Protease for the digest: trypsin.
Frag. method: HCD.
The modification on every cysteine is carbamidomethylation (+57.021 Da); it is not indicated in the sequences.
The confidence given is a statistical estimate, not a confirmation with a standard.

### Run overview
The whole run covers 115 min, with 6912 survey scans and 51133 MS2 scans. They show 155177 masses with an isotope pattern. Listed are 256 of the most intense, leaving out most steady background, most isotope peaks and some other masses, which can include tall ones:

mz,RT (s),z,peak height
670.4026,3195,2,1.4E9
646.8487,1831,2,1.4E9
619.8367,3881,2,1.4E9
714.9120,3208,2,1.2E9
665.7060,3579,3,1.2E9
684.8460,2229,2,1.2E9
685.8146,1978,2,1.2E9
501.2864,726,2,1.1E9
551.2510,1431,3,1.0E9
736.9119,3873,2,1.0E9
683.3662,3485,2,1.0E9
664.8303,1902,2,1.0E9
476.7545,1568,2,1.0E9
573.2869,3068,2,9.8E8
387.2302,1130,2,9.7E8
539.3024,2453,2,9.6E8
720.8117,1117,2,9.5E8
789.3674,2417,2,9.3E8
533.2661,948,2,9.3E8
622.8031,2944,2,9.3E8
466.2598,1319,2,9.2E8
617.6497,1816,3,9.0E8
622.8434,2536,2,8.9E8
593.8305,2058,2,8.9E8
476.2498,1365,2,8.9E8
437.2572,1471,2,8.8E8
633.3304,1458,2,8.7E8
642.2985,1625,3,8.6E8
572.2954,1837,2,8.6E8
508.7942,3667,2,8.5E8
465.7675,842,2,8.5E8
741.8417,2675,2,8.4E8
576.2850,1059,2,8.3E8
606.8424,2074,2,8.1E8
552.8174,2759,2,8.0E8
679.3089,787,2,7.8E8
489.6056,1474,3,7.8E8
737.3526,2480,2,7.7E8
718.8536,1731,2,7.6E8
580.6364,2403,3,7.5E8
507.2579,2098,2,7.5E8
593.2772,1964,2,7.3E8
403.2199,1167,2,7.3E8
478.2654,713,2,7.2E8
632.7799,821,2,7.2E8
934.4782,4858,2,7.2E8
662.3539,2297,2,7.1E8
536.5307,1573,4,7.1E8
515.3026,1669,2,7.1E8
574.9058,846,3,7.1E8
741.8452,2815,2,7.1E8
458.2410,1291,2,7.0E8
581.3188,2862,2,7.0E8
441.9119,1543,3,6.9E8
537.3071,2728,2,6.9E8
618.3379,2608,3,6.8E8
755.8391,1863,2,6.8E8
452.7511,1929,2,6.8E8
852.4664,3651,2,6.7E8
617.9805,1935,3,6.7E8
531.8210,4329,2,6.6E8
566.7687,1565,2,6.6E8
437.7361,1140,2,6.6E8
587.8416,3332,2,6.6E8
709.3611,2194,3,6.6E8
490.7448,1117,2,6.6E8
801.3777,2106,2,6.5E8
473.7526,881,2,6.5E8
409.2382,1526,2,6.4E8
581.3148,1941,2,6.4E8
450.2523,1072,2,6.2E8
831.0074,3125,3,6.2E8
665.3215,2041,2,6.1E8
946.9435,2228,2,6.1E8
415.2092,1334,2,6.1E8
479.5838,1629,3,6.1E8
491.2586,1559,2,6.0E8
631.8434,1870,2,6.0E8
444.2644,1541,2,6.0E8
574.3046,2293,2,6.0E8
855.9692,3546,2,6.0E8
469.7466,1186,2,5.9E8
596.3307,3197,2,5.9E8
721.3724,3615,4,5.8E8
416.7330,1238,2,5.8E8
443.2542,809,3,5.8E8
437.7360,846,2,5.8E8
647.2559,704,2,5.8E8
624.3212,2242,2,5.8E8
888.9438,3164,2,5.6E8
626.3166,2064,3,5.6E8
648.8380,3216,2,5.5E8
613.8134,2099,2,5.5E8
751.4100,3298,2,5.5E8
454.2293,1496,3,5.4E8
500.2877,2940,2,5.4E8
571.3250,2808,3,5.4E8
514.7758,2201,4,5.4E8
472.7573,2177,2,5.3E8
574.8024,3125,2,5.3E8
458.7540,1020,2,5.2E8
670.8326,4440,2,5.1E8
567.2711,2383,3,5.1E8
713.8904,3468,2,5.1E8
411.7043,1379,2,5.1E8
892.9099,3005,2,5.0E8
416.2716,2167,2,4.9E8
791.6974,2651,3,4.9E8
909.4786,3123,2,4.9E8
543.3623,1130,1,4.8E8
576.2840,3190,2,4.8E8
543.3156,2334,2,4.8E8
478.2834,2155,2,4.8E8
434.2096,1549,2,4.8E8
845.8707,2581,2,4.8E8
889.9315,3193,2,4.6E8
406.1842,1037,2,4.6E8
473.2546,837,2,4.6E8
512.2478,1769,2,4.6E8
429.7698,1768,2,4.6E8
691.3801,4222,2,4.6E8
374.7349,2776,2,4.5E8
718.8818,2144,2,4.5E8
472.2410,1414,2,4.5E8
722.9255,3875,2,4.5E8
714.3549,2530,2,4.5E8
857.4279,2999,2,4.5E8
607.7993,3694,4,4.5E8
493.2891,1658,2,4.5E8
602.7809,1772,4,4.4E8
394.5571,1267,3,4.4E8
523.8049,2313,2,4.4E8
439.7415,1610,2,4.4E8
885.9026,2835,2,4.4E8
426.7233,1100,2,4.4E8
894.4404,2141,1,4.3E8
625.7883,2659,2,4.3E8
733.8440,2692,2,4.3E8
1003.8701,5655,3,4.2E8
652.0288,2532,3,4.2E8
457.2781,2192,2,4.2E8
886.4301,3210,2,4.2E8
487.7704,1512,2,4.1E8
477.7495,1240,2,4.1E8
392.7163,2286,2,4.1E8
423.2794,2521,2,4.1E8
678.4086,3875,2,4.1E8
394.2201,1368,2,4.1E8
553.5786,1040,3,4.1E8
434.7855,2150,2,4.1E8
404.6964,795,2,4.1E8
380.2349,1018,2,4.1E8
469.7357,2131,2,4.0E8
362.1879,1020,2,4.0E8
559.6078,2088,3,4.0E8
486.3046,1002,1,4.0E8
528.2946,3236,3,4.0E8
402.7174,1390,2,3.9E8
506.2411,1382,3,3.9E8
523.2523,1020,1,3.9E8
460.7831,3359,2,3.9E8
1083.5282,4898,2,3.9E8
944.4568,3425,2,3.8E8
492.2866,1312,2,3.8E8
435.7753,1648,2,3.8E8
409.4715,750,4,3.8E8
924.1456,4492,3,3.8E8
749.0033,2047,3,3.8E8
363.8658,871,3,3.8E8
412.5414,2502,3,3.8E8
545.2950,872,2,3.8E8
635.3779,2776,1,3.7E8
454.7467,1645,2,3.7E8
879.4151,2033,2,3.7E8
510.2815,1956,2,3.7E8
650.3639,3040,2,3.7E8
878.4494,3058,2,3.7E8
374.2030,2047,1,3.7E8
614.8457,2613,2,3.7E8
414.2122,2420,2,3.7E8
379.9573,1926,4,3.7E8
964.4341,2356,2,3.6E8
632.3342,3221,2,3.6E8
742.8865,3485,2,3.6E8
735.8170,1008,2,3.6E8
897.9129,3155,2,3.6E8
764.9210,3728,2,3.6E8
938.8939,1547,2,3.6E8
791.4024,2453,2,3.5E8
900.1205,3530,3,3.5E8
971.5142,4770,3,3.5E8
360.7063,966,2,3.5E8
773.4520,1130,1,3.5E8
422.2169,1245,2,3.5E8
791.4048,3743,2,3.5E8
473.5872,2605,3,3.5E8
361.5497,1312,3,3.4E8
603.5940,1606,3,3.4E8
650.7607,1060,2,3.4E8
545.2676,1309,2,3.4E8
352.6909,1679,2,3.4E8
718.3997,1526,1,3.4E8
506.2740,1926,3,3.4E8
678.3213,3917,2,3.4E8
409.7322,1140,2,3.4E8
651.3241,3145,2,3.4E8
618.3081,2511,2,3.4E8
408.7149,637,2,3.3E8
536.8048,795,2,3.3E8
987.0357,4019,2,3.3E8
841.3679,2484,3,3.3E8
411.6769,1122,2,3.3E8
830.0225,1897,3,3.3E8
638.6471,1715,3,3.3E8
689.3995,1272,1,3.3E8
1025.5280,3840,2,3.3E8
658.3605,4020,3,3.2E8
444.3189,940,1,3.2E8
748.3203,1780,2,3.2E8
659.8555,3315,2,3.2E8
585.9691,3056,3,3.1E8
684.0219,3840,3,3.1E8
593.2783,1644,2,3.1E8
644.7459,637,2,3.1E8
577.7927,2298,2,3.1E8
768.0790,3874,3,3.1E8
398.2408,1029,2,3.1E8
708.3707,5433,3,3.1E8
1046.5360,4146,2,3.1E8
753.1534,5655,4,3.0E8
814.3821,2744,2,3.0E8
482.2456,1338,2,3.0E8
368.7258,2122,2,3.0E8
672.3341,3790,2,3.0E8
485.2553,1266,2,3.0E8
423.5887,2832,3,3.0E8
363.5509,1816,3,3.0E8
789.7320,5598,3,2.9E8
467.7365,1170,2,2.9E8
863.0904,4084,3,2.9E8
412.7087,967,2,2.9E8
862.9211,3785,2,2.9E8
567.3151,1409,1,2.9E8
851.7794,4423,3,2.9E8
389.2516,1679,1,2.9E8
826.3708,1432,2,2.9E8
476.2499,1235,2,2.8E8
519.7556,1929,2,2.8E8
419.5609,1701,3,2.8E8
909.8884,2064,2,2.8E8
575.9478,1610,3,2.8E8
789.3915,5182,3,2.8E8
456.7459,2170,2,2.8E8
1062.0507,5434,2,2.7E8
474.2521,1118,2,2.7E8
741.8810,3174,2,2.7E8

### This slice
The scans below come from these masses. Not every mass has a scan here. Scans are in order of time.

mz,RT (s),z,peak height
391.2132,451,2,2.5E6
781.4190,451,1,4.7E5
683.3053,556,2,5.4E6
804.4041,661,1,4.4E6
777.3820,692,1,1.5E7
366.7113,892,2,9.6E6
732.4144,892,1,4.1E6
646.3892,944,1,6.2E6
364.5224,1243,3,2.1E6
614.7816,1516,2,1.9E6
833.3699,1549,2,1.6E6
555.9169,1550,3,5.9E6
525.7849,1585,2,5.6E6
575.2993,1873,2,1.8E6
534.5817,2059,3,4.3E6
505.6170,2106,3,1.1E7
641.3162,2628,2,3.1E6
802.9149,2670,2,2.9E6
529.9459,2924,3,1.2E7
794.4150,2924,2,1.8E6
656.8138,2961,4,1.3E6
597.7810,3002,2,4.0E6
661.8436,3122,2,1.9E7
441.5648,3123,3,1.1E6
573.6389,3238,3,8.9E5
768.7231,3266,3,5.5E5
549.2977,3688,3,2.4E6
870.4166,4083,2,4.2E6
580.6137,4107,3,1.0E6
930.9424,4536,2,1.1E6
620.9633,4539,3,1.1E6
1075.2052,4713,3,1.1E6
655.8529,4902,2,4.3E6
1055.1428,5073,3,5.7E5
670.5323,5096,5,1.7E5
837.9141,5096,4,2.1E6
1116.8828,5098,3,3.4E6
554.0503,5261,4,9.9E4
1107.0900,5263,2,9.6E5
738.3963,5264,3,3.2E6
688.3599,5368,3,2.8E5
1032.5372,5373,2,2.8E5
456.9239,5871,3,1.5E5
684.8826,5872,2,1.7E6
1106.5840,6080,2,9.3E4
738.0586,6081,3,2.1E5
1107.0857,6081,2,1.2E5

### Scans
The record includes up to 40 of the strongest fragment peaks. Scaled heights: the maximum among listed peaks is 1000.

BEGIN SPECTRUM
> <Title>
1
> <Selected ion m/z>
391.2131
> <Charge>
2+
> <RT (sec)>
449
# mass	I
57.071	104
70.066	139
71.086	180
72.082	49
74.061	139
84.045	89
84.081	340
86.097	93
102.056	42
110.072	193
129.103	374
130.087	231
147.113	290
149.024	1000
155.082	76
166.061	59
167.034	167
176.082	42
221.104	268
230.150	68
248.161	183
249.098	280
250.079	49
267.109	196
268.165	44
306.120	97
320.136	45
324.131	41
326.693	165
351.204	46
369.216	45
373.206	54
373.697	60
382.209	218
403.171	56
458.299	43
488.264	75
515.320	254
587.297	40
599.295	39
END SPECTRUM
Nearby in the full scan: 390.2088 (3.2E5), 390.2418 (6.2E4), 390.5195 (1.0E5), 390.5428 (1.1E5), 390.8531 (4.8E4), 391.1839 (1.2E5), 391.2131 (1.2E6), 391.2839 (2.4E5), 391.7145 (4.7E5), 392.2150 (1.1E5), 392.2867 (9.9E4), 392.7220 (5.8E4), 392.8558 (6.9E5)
Peak assignments: y1 = 147.113, y2 = 248.161, y4 = 458.299, y5 = 515.320, y6^2 = 326.693, b2 = 267.109, b3 = 324.131, y1-H2O = 129.103, y1-NH3 = 130.087, y2-H2O = 230.150, b2-H2O = 249.098, b3-H2O = 306.120, b4-H2O = 403.171, a1 = 102.056, parent-H2O^2 = 382.209, internal GP = 155.082, internal GPL = 268.165, internal GPLT = 369.216, imm(P) = 70.066, imm(T) = 74.061, imm(E-H2O) = 84.045, imm(K-NH3) = 84.081, imm(L/I) = 86.097, imm(H) = 110.072
Candidate: EHGPLTK, probability 99%

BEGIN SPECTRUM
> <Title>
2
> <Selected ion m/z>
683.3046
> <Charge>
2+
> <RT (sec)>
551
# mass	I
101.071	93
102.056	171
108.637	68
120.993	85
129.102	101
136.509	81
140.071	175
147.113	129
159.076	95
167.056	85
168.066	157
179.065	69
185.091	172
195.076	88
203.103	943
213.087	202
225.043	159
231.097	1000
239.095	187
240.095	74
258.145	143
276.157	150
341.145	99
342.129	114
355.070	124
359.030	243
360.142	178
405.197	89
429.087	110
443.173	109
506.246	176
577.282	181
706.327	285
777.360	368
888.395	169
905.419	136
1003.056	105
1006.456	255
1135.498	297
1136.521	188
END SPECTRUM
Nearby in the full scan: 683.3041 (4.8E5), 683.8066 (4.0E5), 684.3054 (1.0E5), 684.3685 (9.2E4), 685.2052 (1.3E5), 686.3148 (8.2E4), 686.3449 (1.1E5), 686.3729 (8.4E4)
Peak assignments: y1 = 147.113, y2 = 276.157, y3 = 405.197, y4 = 506.246, y5 = 577.282, y6 = 706.327, y7 = 777.360, y8 = 905.419, y9 = 1006.456, y10 = 1135.498, b2 = 231.097, b3 = 360.142, y1-H2O = 129.102, y2-H2O = 258.145, y8-NH3 = 888.395, b2-H2O = 213.087, b3-H2O = 342.129, b4-H2O = 443.173, a2 = 203.103, imm(Q) = 101.071, imm(E) = 102.056
Candidate: TEETQAEATEEK, probability 99%

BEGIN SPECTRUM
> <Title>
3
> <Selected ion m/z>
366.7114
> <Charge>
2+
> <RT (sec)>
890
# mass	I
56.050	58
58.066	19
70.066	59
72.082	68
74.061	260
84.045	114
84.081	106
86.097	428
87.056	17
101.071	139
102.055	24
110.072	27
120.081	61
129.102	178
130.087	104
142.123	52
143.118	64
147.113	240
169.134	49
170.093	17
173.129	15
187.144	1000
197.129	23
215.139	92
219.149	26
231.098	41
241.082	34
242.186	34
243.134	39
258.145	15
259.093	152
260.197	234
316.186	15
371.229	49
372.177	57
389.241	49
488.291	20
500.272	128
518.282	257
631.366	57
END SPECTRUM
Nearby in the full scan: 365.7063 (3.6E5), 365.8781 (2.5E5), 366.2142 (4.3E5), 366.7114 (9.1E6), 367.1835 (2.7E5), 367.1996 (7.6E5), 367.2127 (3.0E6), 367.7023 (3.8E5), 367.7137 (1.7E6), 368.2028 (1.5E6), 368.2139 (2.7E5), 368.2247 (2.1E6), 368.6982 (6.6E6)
Peak assignments: y4 = 389.241, y5 = 518.282, y6 = 631.366, b2 = 215.139, b5 = 500.272, y1-H2O = 102.055, y4-H2O = 371.229, b2-H2O = 197.129, a1 = 74.061, a2 = 187.144, a3 = 316.186, internal LE = 243.134, imm(V) = 72.082, imm(E-H2O) = 84.045, imm(L/I) = 86.097
Candidate: TLEGVIT, probability 95%

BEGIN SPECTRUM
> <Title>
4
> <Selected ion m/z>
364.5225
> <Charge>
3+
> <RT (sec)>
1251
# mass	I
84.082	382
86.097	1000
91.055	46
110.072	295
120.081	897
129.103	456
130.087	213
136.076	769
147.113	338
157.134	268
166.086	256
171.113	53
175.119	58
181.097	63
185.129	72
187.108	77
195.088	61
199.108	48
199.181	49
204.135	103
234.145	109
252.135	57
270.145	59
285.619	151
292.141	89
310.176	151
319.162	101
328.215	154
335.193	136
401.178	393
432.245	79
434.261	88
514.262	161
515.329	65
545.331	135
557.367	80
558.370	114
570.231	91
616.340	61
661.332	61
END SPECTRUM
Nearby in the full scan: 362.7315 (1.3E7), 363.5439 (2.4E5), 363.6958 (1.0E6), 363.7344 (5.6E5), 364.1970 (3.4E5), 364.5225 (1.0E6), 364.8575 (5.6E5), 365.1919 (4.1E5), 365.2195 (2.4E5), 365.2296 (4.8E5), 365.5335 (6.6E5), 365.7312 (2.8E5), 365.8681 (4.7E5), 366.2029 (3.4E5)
Peak assignments: y1 = 147.113, y2 = 310.176, b3 = 292.141, b5 = 570.231, b5^2 = 285.619, y1-H2O = 129.103, y1-NH3 = 130.087, imm(K-NH3) = 84.082, imm(L/I) = 86.097, imm(H) = 110.072, imm(Y) = 136.076
Candidate: PGHYDVIYK, probability 98%

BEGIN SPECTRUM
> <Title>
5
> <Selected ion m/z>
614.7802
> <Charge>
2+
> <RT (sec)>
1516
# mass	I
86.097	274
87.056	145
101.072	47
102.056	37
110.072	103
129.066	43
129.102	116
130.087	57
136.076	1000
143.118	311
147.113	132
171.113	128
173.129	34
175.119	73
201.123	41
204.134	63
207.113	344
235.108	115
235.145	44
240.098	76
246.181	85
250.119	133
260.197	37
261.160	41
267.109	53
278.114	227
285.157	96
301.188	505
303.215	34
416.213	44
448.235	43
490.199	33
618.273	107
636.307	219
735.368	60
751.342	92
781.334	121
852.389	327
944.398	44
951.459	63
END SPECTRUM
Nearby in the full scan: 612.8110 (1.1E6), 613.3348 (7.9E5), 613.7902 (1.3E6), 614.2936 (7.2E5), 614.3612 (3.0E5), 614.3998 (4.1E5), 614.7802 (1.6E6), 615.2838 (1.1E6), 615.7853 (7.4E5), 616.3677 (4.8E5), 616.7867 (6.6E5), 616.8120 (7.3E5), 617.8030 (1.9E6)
Peak assignments: y1 = 147.113, y2 = 204.134, y3 = 301.188, y4 = 416.213, y6 = 618.273, y7 = 781.334, y8 = 944.398, b2 = 171.113, b3 = 285.157, y1-H2O = 129.102, y1-NH3 = 130.087, a2 = 143.118, internal NY-CO = 250.119, internal NY = 278.114, imm(L/I) = 86.097, imm(N) = 87.056, imm(Y) = 136.076
Candidate: GLNYYSDDPGK, probability 99%

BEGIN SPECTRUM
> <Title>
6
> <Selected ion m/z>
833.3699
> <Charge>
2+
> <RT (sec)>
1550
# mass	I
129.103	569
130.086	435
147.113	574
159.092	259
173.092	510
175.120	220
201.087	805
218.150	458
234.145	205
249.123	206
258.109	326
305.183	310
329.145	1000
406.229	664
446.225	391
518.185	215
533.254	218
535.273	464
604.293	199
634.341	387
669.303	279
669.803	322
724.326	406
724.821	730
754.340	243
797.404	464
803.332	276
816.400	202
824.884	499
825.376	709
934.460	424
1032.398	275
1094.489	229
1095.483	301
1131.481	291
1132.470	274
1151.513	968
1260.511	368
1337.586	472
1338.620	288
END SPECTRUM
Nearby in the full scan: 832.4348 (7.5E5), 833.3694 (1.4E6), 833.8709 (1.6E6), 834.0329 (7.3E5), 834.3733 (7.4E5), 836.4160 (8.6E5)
Peak assignments: y1 = 147.113, y2 = 218.150, y3 = 305.183, y4 = 406.229, y5 = 535.273, y6 = 634.341, y7 = 797.404, y8 = 934.460, y9 = 1094.489, y10 = 1151.513, y11 = 1337.586, y11^2 = 669.303, b2 = 201.087, b3 = 329.145, b8 = 1032.398, b9 = 1131.481, b10 = 1260.511, y1-H2O = 129.103, y1-NH3 = 130.086, y12-H2O^2 = 724.326, y12-NH3^2 = 724.821, a2 = 173.092, internal EQ = 258.109, internal GCHY = 518.185, imm(W) = 159.092, y11^2 isotope = 669.803, y9 isotope = 1095.483
Candidate: AEQWGCHYVETSAK, probability 99%

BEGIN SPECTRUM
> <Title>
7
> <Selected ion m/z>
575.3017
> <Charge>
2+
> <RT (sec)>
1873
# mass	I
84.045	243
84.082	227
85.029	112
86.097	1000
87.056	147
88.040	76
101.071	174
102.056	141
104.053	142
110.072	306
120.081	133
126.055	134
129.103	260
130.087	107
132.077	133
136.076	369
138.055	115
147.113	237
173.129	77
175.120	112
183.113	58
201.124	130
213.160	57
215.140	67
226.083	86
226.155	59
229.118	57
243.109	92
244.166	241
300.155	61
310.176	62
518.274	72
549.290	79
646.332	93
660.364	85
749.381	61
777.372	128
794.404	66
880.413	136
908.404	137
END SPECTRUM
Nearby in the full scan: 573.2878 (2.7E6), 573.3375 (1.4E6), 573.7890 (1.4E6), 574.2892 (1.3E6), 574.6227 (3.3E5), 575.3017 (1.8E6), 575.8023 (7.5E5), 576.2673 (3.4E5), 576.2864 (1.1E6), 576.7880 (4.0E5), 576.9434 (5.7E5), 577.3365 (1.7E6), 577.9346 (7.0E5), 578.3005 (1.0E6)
Peak assignments: y1 = 147.113, y2 = 310.176, y7 = 794.404, y9^2 = 518.274, b2 = 243.109, y1-H2O = 129.103, y1-NH3 = 130.087, y7-NH3 = 777.372, b2-NH3 = 226.083, a1 = 87.056, internal VAE = 300.155, imm(E-H2O) = 84.045, imm(K-NH3) = 84.082, imm(L/I) = 86.097, imm(Q) = 101.071, imm(E) = 102.056, imm(Y) = 136.076
Candidate: NQINAVAEYK, probability 99%

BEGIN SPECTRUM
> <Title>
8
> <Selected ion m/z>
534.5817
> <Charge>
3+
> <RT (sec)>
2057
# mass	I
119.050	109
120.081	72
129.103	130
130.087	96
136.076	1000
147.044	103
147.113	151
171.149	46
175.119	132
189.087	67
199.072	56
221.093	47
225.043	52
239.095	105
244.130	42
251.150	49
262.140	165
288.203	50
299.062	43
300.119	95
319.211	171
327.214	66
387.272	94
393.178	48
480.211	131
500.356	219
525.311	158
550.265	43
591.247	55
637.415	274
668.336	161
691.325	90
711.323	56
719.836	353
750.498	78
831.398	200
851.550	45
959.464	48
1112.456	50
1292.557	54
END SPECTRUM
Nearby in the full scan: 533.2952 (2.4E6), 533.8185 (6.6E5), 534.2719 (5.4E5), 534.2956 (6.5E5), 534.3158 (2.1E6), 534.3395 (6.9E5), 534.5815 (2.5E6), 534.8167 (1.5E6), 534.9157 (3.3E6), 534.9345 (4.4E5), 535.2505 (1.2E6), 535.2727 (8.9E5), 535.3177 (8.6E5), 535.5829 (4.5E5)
Peak assignments: y1 = 147.113, y2 = 262.140, y3 = 393.178, y4 = 480.211, y9 = 1112.456, y11^2 = 691.325, y12^2 = 719.836, b2 = 221.093, b7 = 831.398, y1-H2O = 129.103, y1-NH3 = 130.087, y2-H2O = 244.130, y5-NH3 = 591.247, y12-NH3^2 = 711.323, internal GLR = 327.214, imm(Y) = 136.076
Candidate: YGLRPEDYQSMDK, probability 99%

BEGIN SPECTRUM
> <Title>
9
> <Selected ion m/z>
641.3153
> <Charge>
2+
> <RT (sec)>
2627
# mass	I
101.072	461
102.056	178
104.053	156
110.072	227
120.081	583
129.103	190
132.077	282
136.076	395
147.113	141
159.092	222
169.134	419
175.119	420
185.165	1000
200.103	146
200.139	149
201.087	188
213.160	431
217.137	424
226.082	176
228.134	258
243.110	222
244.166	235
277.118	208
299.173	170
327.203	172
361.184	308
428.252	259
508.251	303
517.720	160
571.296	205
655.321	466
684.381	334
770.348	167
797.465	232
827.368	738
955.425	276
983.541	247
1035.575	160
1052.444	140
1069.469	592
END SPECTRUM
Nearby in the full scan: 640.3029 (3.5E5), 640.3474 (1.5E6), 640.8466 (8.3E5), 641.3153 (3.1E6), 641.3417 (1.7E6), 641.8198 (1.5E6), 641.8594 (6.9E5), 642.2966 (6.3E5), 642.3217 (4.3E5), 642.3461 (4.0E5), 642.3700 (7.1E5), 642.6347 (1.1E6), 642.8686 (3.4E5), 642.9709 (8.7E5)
Peak assignments: y1 = 175.119, y3 = 361.184, y4 = 508.251, y5 = 655.321, y6 = 770.348, y7 = 827.368, y8 = 955.425, y9 = 1069.469, b2 = 213.160, b3 = 327.203, y9-NH3 = 1052.444, a2 = 185.165, internal LN-CO = 200.139, internal LN = 228.134, internal NQ = 243.110, imm(Q) = 101.072, imm(E) = 102.056, imm(F) = 120.081
Candidate: VLNQGDFFGER, probability 99%

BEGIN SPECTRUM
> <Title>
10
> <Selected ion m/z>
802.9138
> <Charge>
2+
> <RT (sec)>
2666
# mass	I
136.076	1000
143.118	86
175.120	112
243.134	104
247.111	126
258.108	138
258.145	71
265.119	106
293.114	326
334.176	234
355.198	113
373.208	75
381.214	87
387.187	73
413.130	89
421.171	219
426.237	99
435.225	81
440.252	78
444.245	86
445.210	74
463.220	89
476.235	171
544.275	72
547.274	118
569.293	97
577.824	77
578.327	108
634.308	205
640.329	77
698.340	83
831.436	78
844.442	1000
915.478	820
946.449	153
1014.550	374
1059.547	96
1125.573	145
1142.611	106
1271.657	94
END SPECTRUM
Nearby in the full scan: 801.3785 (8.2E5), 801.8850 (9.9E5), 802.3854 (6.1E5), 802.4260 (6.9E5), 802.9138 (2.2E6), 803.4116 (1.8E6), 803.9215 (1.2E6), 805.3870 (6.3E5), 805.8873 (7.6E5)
Peak assignments: y4 = 476.235, y5 = 547.274, y6 = 634.308, y8 = 844.442, y9 = 915.478, y10 = 1014.550, y11 = 1142.611, y12 = 1271.657, b3 = 334.176, b4 = 463.220, y2-H2O = 258.145, y3-H2O = 387.187, y11-NH3 = 1125.573, b4-H2O = 445.210, a2 = 143.118, a4 = 435.225, internal EQ = 258.108, internal YE-CO = 265.119, internal YE = 293.114, internal YEQ = 421.171, internal PLSAA = 440.252, internal PLSAAE = 569.293, imm(Y) = 136.076
Candidate: GLYEQVAPLSAAEEK, probability 99%

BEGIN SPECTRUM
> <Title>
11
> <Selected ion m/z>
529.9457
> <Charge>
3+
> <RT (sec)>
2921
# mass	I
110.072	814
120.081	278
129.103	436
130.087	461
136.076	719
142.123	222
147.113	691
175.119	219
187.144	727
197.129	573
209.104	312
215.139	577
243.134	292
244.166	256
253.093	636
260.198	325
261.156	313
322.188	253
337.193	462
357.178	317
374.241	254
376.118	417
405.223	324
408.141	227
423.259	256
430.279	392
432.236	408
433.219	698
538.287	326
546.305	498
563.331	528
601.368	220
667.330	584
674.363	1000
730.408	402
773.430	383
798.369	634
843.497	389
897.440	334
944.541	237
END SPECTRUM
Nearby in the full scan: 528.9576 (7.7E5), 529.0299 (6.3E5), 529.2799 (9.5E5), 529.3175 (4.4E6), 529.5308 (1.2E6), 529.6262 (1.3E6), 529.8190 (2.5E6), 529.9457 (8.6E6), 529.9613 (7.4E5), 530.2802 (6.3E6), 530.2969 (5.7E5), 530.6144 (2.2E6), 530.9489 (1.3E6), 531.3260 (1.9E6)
Peak assignments: y1 = 147.113, y2 = 260.198, y3 = 423.259, y4 = 538.287, y5 = 667.330, y6 = 798.369, y7 = 897.440, b5 = 563.331, y1-H2O = 129.103, y1-NH3 = 130.087, b4-H2O = 432.236, b4-NH3 = 433.219, b5-NH3 = 546.305, b6-NH3 = 674.363, b6-H2O^2 = 337.193, b7-NH3 = 773.430, internal AH = 209.104, internal LAH = 322.188, internal MED = 376.118, internal EDY = 408.141, imm(H) = 110.072, imm(Y) = 136.076
Candidate: QLAHLQVMEDYIK, probability 99%

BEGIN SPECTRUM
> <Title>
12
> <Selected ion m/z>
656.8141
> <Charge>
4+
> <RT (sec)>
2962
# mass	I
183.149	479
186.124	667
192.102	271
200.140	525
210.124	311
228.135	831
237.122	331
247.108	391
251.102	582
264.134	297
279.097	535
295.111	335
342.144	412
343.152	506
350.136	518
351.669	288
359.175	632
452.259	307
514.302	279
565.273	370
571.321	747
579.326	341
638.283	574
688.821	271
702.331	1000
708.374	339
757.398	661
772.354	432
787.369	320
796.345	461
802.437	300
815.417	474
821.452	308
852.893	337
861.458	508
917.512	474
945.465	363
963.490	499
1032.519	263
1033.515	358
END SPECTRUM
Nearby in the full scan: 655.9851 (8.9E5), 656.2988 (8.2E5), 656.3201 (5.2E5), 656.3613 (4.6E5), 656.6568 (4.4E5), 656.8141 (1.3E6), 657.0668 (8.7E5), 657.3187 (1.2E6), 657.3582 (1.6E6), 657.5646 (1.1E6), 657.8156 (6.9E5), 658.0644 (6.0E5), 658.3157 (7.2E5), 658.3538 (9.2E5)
Peak assignments: y4 = 514.302, y5 = 571.321, y6 = 757.398, y8 = 945.465, b6 = 787.369, y12-H2O^2 = 688.821
Candidate: FHHEHVVVMNSQFSGMWGPEIR, probability 60%

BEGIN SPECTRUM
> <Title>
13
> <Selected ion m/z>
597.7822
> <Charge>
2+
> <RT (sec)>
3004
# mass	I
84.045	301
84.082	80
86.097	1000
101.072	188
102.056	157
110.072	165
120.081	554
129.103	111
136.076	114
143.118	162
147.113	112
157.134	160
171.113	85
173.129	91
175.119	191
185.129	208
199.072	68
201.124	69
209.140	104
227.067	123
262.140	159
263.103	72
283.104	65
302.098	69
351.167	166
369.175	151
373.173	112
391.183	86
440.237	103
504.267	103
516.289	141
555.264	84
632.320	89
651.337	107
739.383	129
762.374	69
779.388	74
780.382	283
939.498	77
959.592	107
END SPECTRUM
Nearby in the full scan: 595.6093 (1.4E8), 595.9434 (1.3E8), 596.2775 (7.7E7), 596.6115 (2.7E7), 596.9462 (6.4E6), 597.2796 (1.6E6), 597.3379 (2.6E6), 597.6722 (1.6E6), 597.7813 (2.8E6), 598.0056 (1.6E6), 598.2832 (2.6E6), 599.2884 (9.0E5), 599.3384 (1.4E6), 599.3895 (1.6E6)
Peak assignments: y1 = 147.113, y2 = 262.140, y3 = 391.183, y4 = 504.267, y5 = 651.337, y6 = 780.382, b3 = 302.098, y1-H2O = 129.103, y3-H2O = 373.173, y6-H2O = 762.374, b2-H2O = 227.067, a1 = 102.056, internal GI-CO = 143.118, internal GI = 171.113, imm(E-H2O) = 84.045, imm(K-NH3) = 84.082, imm(L/I) = 86.097, imm(F) = 120.081
Candidate: EDGIEFLEDK, probability 99%
Further peaks fit a co-eluting peptide: IAVATQGPISIAIDAGHR [z=3] - y1 = 175.119, b2 = 185.129, y4 = 440.237, y5 = 555.264, y7 = 739.383, y9 = 939.498

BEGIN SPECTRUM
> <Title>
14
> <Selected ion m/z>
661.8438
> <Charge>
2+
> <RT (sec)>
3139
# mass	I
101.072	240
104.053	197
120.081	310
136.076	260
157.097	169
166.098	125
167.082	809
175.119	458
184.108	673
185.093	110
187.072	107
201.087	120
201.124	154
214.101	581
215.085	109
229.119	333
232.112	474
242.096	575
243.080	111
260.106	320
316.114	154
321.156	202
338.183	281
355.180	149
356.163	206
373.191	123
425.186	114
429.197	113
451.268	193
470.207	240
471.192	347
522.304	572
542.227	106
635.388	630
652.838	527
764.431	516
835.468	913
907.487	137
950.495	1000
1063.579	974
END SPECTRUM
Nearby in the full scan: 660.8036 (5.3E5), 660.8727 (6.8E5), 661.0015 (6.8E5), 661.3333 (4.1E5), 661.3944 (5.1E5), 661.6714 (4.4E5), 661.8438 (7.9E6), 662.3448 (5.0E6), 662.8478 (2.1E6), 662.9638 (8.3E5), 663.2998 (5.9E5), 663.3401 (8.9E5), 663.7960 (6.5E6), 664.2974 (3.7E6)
Peak assignments: y1 = 175.119, y2 = 338.183, y3 = 451.268, y4 = 522.304, y5 = 635.388, y6 = 764.431, y7 = 835.468, y8 = 950.495, y9 = 1063.579, b2 = 260.106, b3 = 373.191, y2-NH3 = 321.156, b2-H2O = 242.096, b2-NH3 = 243.080, b3-H2O = 355.180, b3-NH3 = 356.163, b4-H2O = 470.207, b4-NH3 = 471.192, b5-NH3 = 542.227, a1 = 101.072, a2 = 232.112, parent-H2O^2 = 652.838, internal DA = 187.072, internal AE = 201.087, internal LD-CO = 201.124, internal LD = 229.119, internal DAE = 316.114, internal LDAE = 429.197, imm(M) = 104.053, imm(Y) = 136.076
Candidate: QMLDAEIAIYR, probability 99%

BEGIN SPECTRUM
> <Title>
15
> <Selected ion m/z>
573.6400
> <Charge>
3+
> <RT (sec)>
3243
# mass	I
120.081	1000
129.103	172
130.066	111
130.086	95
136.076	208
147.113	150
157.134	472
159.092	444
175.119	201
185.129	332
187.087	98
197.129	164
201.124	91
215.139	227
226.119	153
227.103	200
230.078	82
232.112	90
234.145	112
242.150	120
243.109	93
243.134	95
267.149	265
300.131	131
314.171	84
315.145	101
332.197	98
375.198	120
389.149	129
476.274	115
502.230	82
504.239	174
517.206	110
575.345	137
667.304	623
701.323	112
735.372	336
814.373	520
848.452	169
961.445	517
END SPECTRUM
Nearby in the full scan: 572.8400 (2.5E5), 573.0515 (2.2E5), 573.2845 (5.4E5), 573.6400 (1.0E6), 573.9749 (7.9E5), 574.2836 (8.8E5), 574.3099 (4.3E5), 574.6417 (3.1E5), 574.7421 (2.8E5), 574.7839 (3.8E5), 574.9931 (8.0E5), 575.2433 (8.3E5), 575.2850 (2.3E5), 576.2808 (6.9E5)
Peak assignments: y1 = 147.113, y2 = 234.145, y4 = 476.274, y5 = 575.345, y6 = 735.372, y7 = 848.452, b2 = 243.134, b3 = 314.171, y1-H2O = 129.103, y1-NH3 = 130.086, a2 = 215.139
Candidate: ELALQTSQICVELSK, probability 99%
Further peaks fit a co-eluting peptide: ALFFYEAER [z=2] - y1 = 175.119, b2 = 185.129, b3 = 332.197, y3 = 375.198, y4 = 504.239, y5 = 667.304, y6 = 814.373, y7 = 961.445

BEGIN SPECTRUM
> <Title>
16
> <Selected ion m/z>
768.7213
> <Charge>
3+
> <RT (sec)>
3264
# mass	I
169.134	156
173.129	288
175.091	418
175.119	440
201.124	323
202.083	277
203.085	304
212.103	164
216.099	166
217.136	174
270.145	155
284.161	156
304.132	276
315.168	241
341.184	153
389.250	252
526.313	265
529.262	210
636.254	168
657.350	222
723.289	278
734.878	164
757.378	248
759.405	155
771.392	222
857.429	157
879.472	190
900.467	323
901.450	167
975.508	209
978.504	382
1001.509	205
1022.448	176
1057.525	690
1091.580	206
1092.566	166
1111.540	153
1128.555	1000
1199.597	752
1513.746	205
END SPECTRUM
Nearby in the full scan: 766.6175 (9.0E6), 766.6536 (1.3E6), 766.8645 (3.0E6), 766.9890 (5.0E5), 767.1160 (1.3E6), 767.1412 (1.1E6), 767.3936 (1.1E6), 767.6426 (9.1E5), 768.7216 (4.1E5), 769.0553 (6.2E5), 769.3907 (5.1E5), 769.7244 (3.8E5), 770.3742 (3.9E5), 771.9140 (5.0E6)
Peak assignments: y1 = 175.119, y3 = 389.250, y4 = 526.313, y5 = 657.350, y6 = 771.392, y9 = 1057.525, y9^2 = 529.262, y10 = 1128.555, y11 = 1199.597, y14 = 1513.746, y14^2 = 757.378, y16^2 = 857.429, b2 = 203.085, b3 = 304.132, y10-NH3 = 1111.540, a2 = 175.091, internal SL-CO = 173.129, internal SL = 201.124, internal SN = 202.083, internal LSN = 315.168
Candidate: MATSLSSLSNLAAGTQNMHTIR, probability 99%

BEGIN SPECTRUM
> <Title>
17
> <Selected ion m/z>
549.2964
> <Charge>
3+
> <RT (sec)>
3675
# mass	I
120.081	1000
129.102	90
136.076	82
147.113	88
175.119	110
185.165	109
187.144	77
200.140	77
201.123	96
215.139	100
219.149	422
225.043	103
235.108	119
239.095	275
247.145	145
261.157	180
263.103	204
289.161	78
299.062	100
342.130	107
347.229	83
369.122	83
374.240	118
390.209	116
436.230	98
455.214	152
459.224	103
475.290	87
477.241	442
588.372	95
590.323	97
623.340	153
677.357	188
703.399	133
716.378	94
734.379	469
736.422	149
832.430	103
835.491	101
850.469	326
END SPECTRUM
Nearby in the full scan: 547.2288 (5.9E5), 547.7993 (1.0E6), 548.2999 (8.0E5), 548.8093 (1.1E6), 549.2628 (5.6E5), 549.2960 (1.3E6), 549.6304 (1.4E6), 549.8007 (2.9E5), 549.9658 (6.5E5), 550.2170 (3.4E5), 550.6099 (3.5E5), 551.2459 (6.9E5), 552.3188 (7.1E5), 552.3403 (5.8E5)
Peak assignments: y1 = 175.119, y3 = 289.161, y4 = 390.209, y5 = 477.241, y6 = 590.323, y7 = 677.357, y8 = 734.379, b3-H2O = 342.130, b4-H2O = 455.214
Candidate: EETLLVNIGSLSTGGR, probability 90%
Further peaks fit a co-eluting peptide: VFFDITIGGK [z=2] - y1 = 147.113, b2 = 247.145, y3 = 261.157, y4 = 374.240, y5 = 475.290, y6 = 588.372, y7 = 703.399, y8 = 850.469

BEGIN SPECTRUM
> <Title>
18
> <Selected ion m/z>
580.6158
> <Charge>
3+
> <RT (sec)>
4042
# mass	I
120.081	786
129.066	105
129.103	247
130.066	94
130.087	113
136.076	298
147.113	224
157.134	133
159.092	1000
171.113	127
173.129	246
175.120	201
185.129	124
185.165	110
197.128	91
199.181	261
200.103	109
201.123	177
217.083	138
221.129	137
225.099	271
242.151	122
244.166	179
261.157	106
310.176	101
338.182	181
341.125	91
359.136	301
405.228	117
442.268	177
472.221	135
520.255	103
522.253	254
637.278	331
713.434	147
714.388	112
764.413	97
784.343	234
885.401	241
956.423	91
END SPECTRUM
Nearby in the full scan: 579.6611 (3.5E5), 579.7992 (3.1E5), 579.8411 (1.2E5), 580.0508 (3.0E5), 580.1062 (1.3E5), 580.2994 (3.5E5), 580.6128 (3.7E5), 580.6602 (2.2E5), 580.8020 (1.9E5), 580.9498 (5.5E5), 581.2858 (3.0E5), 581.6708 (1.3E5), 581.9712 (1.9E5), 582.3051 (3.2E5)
Peak assignments: y1 = 147.113, y2 = 261.157, y5 = 522.253, y6 = 637.278, y7 = 784.343, y8 = 885.401, y9 = 956.423, b3 = 359.136, b4 = 472.221, y1-H2O = 129.103, y1-NH3 = 130.087, b3-H2O = 341.125, internal GA = 129.066, internal IG = 171.113, internal GAA = 200.103, internal IGA = 242.151, imm(F) = 120.081, imm(W) = 159.092
Candidate: DGWLIGAAATFDSSSNK, probability 99%

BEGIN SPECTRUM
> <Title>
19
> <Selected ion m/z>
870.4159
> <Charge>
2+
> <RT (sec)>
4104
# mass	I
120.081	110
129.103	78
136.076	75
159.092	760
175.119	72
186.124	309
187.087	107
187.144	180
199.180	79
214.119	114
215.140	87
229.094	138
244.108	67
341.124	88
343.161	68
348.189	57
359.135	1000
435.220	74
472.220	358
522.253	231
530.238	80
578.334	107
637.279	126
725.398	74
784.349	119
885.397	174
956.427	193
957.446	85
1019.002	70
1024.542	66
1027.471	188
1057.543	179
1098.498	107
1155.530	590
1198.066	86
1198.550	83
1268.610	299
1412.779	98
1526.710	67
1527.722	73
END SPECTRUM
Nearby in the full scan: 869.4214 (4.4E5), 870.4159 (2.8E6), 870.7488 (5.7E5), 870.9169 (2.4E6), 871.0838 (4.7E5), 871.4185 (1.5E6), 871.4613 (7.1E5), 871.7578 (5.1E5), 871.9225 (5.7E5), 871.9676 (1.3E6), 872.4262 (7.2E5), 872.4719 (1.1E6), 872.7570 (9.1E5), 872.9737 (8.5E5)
The same neutral mass as scan 18, at another charge. The peaks in common include scan 18's b3, b4, y5, y6, y7, y8 and y9.
Peak assignments: y3 = 348.189, y4 = 435.220, y5 = 522.253, y6 = 637.279, y7 = 784.349, y8 = 885.397, y9 = 956.427, y10 = 1027.471, y11 = 1098.498, y12 = 1155.530, y13 = 1268.610, b3 = 359.135, b4 = 472.220, y1-H2O = 129.103, b3-H2O = 341.124, internal AAA = 214.119, internal GW = 244.108, imm(F) = 120.081, imm(W) = 159.092
Candidate: DGWLIGAAATFDSSSNK, probability 99%

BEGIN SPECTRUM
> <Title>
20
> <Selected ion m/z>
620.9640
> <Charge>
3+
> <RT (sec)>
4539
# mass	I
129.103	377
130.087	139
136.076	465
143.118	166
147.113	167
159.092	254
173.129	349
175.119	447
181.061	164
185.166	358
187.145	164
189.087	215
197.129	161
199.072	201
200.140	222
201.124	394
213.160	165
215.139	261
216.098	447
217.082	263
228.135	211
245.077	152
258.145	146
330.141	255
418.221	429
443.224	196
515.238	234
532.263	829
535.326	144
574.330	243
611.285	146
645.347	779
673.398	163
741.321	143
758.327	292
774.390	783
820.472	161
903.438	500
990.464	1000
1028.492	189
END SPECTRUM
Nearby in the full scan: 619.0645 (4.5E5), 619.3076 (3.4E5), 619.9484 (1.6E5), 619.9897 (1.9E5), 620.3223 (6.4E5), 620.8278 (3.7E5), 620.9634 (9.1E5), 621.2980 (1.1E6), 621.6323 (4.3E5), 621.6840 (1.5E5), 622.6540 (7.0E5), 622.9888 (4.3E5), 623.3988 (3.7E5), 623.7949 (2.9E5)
Peak assignments: y1 = 175.119, y3 = 418.221, y4 = 532.263, y5 = 645.347, y6 = 774.390, y7 = 903.438, y8 = 990.464, b2 = 216.098, b3 = 330.141, b4 = 443.224, b7 = 758.327, y4-NH3 = 515.238, b2-NH3 = 199.072, internal LS-CO = 173.129, internal SE-CO = 189.087, internal NL-CO = 200.140, internal LS = 201.124, internal SE = 217.082, internal NL = 228.135, internal DE = 245.077, imm(W) = 159.092
Candidate: SQNLADELSEELNGWR, probability 99%

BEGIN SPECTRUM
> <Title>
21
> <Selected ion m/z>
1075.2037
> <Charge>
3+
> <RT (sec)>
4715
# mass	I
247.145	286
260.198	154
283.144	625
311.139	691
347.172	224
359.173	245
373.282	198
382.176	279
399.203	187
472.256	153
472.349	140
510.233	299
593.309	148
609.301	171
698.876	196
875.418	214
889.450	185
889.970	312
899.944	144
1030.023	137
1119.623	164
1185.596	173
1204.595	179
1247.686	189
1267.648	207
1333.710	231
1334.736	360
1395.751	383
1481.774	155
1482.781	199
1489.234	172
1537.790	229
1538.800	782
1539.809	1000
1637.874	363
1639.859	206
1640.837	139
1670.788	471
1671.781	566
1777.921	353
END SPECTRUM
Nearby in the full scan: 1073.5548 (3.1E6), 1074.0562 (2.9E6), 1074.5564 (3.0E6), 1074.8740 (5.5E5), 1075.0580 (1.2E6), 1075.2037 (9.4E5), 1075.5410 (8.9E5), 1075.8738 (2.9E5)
Peak assignments: y8 = 875.418, y15 = 1670.788, y16^2 = 899.944, y18^2 = 1030.023, b2 = 247.145, y15 isotope = 1671.781
Candidate: FVAENEFEVVFLKPNEDQLVEAAEQAEK selected as M+1, probability 55%

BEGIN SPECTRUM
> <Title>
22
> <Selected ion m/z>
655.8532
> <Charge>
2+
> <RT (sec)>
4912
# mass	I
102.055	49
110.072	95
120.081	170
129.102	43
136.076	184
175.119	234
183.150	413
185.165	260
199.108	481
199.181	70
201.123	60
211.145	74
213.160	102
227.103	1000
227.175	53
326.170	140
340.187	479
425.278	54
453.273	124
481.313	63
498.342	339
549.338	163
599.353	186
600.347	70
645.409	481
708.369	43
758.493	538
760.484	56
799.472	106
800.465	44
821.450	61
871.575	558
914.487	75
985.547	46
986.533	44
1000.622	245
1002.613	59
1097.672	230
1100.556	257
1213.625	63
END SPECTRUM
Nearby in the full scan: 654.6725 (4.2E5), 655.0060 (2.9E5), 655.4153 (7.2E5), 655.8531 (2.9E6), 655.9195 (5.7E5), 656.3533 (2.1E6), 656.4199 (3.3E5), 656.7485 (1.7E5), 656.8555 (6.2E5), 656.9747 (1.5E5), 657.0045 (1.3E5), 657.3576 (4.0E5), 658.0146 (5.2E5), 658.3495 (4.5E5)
Peak assignments: y1 = 175.119, y5 = 599.353, y7 = 799.472, y8 = 914.487, y9 = 985.547, y10 = 1100.556, y11 = 1213.625, b2 = 211.145, b3 = 326.170, a2 = 183.150, internal IPE = 340.187, imm(E) = 102.055
Candidate: PIDADSIPEVVR, probability 99%

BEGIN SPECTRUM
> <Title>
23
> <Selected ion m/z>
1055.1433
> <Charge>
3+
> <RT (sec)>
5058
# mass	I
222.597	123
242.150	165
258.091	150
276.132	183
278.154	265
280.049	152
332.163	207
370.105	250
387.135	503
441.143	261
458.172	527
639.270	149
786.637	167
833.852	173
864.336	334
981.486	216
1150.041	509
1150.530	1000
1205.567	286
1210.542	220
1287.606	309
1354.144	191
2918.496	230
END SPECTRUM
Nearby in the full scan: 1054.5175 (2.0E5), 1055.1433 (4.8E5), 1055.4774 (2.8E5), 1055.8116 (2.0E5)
Peak assignments: none made
Candidate: unassigned

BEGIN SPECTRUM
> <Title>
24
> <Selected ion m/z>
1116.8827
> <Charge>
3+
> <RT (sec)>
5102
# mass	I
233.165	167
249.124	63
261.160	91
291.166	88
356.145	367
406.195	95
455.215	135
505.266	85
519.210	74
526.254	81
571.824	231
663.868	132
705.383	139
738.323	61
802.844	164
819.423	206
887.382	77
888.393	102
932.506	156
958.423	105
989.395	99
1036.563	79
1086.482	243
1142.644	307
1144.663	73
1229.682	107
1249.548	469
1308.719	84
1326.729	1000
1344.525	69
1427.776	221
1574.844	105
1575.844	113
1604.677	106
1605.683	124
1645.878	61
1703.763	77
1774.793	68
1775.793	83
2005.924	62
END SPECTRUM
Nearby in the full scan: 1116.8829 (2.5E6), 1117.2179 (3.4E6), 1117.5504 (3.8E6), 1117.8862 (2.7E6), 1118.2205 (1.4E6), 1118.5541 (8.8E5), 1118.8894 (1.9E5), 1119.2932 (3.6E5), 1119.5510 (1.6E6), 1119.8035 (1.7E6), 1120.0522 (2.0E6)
Peak assignments: y3 = 291.166, y4 = 406.195, y5 = 505.266, y7 = 705.383, y8 = 819.423, y9 = 932.506, y11 = 1142.644, y11^2 = 571.824, y12 = 1229.682, y13 = 1326.729, y13^2 = 663.868, y14 = 1427.776, y15 = 1574.844, y16 = 1645.878, b2 = 261.160, b7 = 887.382, b8 = 958.423, b9 = 1086.482, b10 = 1249.548, b12^2 = 738.323, b13 = 1604.677, b13^2 = 802.844, b14 = 1703.763, b15 = 1774.793, y13-H2O = 1308.719, a2 = 233.165, internal FT = 249.124, internal PEE = 356.145, internal PEEV = 455.215, internal YPEE = 519.210, internal PEEVA = 526.254, y15 isotope = 1575.844, b13 isotope = 1605.683, b15 isotope = 1775.793
Candidate: FIMDGWHAQYPEEVAFTPSPLLNSLVDSGK, probability 99%

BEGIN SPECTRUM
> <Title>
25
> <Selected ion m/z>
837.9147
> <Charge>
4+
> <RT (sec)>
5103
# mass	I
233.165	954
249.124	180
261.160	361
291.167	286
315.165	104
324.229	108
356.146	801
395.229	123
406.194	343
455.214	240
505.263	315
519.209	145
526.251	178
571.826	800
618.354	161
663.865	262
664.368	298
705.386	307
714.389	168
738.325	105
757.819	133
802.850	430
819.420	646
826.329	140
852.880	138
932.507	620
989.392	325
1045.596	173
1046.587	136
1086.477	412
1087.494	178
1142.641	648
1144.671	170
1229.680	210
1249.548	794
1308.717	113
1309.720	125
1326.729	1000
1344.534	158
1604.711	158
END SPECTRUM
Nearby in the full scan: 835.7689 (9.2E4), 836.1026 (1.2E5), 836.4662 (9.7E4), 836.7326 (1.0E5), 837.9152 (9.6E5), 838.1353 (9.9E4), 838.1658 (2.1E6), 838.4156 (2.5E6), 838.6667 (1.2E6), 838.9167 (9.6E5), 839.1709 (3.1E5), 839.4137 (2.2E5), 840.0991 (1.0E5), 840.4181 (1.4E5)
The same neutral mass as scan 24, at another charge and at about the same time. Recurring here: scan 24's y7, y8, y9, y11, y11^2, y12, y13 and y13^2.
Peak assignments: y3 = 291.167, y4 = 406.194, y5 = 505.263, y6 = 618.354, y7 = 705.386, y8 = 819.420, y9 = 932.507, y10 = 1045.596, y11 = 1142.641, y11^2 = 571.826, y12 = 1229.680, y13 = 1326.729, y13^2 = 663.865, y14^2 = 714.389, b2 = 261.160, b9 = 1086.477, b10 = 1249.548, b12^2 = 738.325, b13 = 1604.711, b13^2 = 802.850, y13-H2O = 1308.717, y13-NH3 = 1309.720, a2 = 233.165, internal FT = 249.124, internal LNS = 315.165, internal PLL = 324.229, internal PEE = 356.146, internal PSPL = 395.229, internal PEEV = 455.214, internal YPEE = 519.209, internal PEEVA = 526.251, y13^2 isotope = 664.368
Candidate: FIMDGWHAQYPEEVAFTPSPLLNSLVDSGK, probability 99%

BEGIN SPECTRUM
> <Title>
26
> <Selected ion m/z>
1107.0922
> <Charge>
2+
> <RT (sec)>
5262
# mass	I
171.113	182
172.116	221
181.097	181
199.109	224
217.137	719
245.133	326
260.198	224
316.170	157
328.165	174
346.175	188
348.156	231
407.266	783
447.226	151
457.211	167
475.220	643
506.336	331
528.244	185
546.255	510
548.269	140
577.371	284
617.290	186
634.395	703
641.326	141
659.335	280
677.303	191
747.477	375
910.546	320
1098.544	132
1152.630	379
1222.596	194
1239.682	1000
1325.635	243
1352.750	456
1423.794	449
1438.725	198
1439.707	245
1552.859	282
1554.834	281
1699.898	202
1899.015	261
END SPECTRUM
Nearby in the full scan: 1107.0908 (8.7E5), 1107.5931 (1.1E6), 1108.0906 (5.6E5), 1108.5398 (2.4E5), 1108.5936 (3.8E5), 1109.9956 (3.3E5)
Peak assignments: y2 = 260.198, y3 = 407.266, y4 = 506.336, y5 = 577.371, y6 = 634.395, y7 = 747.477, y8 = 910.546, y10 = 1152.630, y11 = 1239.682, y12 = 1352.750, y13 = 1423.794, y14 = 1552.859, y15 = 1699.898, b2 = 245.133, b3 = 316.170, a2 = 217.137, internal LG = 171.113, internal PT-H2O = 181.097, internal PT = 199.109, internal PTF-H2O = 328.165, internal PTF = 346.175, internal FEA = 348.156, internal PTFE = 475.220, internal PTFEA = 546.255
Candidate: MIAPTFEALSNQYLGAVFLK, probability 99%

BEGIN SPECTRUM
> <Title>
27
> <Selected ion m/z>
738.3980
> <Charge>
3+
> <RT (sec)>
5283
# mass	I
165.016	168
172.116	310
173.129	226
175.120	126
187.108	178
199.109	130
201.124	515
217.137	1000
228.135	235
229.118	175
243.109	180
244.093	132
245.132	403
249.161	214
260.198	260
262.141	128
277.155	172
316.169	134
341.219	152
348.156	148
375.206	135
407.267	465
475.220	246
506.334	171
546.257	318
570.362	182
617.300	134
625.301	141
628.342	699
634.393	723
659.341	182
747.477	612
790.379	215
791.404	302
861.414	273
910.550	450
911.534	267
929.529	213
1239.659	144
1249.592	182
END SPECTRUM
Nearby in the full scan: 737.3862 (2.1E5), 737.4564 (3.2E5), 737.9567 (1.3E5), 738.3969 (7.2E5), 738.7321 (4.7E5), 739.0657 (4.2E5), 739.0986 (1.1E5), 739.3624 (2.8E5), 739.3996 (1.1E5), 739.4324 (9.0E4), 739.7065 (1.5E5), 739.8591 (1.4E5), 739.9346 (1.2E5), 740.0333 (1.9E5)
The same neutral mass as scan 26, in a different charge state and at about the same time. Recurring here: scan 26's b3, y2, y3, y4, y6, y7, y8 and y11.
Peak assignments: y2 = 260.198, y3 = 407.267, y4 = 506.334, y6 = 634.393, y7 = 747.477, y8 = 910.550, y11 = 1239.659, b2 = 245.132, b3 = 316.169, b7 = 790.379, b8 = 861.414, a2 = 217.137, internal LS-CO = 173.129, internal PT = 199.109, internal LS = 201.124, internal GAV = 228.135, internal NQ = 243.109, internal YL-CO = 249.161, internal YL = 277.155, internal LGAV = 341.219, internal FEA = 348.156, internal GAVF = 375.206, internal PTFE = 475.220, internal PTFEA = 546.257, internal PTFEAL = 659.341
Candidate: MIAPTFEALSNQYLGAVFLK, probability 99%

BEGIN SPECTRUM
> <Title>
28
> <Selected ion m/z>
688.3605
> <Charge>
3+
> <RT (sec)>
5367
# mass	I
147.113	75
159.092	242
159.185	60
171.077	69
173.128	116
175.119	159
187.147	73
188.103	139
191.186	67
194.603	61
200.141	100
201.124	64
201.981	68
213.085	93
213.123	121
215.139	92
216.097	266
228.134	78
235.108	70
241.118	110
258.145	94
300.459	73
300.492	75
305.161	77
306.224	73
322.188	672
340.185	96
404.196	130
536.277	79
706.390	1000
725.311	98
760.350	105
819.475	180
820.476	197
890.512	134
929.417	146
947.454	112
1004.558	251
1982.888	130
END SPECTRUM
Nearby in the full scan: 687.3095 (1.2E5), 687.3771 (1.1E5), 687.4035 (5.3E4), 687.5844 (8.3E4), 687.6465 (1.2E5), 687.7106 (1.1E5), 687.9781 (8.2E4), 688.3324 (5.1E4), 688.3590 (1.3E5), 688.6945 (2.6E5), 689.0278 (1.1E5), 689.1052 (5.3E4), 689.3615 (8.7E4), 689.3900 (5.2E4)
Peak assignments: y1 = 175.119, y2 = 322.188, y6 = 706.390, y7 = 819.475, y8 = 890.512, y9 = 1004.558, b2 = 216.097, b7 = 760.350, y2-NH3 = 305.161, a2 = 188.103, internal SL-CO = 173.128, internal LN-CO = 200.141, internal SL = 201.124, internal LN = 228.134, imm(W) = 159.092
Candidate: NTSLSQEWLNAIGLVDFR, probability 99%

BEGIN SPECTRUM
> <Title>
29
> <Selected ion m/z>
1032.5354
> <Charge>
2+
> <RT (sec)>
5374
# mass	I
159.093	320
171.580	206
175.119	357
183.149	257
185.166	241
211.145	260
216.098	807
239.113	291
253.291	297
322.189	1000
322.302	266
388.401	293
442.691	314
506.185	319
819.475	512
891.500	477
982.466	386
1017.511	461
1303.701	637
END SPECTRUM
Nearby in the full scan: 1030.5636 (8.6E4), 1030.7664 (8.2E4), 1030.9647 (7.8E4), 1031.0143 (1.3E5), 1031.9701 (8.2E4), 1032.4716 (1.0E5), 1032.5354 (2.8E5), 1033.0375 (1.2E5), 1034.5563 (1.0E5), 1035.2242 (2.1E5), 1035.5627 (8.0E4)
Peak assignments: y1 = 175.119, y2 = 322.189, y7 = 819.475, b2 = 216.098, imm(W) = 159.093
Candidate: NTSLSQEWLNAIGLVDFR selected as M+1, probability 85%

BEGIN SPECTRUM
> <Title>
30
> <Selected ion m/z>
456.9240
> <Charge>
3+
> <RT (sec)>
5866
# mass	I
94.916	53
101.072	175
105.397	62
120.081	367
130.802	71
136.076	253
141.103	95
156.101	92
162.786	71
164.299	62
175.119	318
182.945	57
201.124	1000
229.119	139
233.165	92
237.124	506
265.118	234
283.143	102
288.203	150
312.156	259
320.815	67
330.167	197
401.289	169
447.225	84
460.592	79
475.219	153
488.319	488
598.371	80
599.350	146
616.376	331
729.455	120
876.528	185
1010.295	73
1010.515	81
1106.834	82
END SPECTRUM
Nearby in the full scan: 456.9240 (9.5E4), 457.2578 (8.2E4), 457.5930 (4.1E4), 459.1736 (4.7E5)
Peak assignments: y1 = 175.119, y2 = 288.203, y3 = 401.289, y4 = 488.319, y5 = 616.376, y6 = 729.455, y7 = 876.528, b2 = 229.119, b3 = 330.167, y5-H2O = 598.371, y5-NH3 = 599.350, b3-H2O = 312.156, b4-H2O = 475.219, a2 = 201.124, internal TY-CO = 237.124, internal TY = 265.118, imm(Q) = 101.072, imm(F) = 120.081, imm(Y) = 136.076
Candidate: DITYFIQSLLR, probability 99%

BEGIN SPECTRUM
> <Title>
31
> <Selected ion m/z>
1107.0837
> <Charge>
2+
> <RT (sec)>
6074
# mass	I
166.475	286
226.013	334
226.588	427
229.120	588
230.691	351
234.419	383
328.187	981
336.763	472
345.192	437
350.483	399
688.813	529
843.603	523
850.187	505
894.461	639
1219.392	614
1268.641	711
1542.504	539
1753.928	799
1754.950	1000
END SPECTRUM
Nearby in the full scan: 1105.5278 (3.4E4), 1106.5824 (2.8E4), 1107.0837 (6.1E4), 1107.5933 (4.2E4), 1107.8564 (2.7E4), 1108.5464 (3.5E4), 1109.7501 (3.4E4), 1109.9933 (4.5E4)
Peak assignments: y7 = 894.461, y10 = 1268.641, y15 = 1753.928, b2 = 229.120, b3 = 328.187
Candidate: IDVMPAGFINIFLNTDYLR selected as M+1, probability 75%

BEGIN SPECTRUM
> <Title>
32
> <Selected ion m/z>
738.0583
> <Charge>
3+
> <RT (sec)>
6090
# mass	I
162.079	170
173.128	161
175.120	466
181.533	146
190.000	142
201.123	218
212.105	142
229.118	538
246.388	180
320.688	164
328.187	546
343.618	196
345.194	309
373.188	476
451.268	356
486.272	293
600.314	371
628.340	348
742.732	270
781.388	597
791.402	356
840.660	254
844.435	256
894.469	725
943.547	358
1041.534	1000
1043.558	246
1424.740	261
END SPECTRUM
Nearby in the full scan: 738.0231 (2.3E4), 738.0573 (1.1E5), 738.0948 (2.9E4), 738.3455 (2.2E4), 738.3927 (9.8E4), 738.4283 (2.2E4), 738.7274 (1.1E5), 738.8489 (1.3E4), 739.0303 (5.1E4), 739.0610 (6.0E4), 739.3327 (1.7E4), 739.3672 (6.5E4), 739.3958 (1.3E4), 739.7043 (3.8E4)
Peak assignments: y1 = 175.120, y3 = 451.268, y6 = 781.388, y7 = 894.469, y8 = 1041.534, b2 = 229.118, b3 = 328.187, a2 = 201.123, internal PAGF = 373.188, internal PAGFI = 486.272, internal PAGFIN = 600.314
Candidate: IDVMPAGFINIFLNTDYLR, probability 90%

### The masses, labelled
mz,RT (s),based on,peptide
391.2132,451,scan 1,EHGPLTK
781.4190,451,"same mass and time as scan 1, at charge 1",EHGPLTK
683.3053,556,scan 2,TEETQAEATEEK
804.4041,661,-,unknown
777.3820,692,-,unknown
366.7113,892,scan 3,TLEGVIT
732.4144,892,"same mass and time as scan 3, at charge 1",TLEGVIT
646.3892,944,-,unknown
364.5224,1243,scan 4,PGHYDVIYK
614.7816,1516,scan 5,GLNYYSDDPGK
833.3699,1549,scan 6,AEQWGCHYVETSAK
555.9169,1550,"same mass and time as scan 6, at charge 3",AEQWGCHYVETSAK
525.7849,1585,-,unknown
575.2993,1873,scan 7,NQINAVAEYK
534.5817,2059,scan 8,YGLRPEDYQSMDK
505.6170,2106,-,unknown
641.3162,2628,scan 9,VLNQGDFFGER
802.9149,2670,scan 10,GLYEQVAPLSAAEEK
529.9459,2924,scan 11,QLAHLQVMEDYIK
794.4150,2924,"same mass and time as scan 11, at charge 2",QLAHLQVMEDYIK
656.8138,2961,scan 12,FHHEHVVVMNSQFSGMWGPEIR (uncertain)
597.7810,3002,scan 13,EDGIEFLEDK
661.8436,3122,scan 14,QMLDAEIAIYR
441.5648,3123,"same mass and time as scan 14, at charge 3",QMLDAEIAIYR
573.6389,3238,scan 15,ELALQTSQICVELSK
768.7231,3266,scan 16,MATSLSSLSNLAAGTQNMHTIR
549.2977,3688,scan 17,EETLLVNIGSLSTGGR
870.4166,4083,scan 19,DGWLIGAAATFDSSSNK
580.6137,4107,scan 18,DGWLIGAAATFDSSSNK
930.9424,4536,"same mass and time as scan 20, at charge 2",SQNLADELSEELNGWR
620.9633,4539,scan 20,SQNLADELSEELNGWR
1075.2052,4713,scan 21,FVAENEFEVVFLKPNEDQLVEAAEQAEK selected as M+1 (uncertain)
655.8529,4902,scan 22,PIDADSIPEVVR
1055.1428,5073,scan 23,unknown
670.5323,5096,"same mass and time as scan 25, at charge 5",FIMDGWHAQYPEEVAFTPSPLLNSLVDSGK
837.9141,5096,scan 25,FIMDGWHAQYPEEVAFTPSPLLNSLVDSGK
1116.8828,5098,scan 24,FIMDGWHAQYPEEVAFTPSPLLNSLVDSGK
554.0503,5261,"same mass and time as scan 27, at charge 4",MIAPTFEALSNQYLGAVFLK
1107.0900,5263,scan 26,MIAPTFEALSNQYLGAVFLK
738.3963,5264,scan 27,MIAPTFEALSNQYLGAVFLK
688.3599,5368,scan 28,NTSLSQEWLNAIGLVDFR
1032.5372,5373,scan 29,NTSLSQEWLNAIGLVDFR selected as M+1
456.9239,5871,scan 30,DITYFIQSLLR
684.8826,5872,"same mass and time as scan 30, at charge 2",DITYFIQSLLR
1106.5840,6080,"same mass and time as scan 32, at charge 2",IDVMPAGFINIFLNTDYLR
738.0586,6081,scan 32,IDVMPAGFINIFLNTDYLR
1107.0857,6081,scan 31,IDVMPAGFINIFLNTDYLR selected as M+1 (uncertain)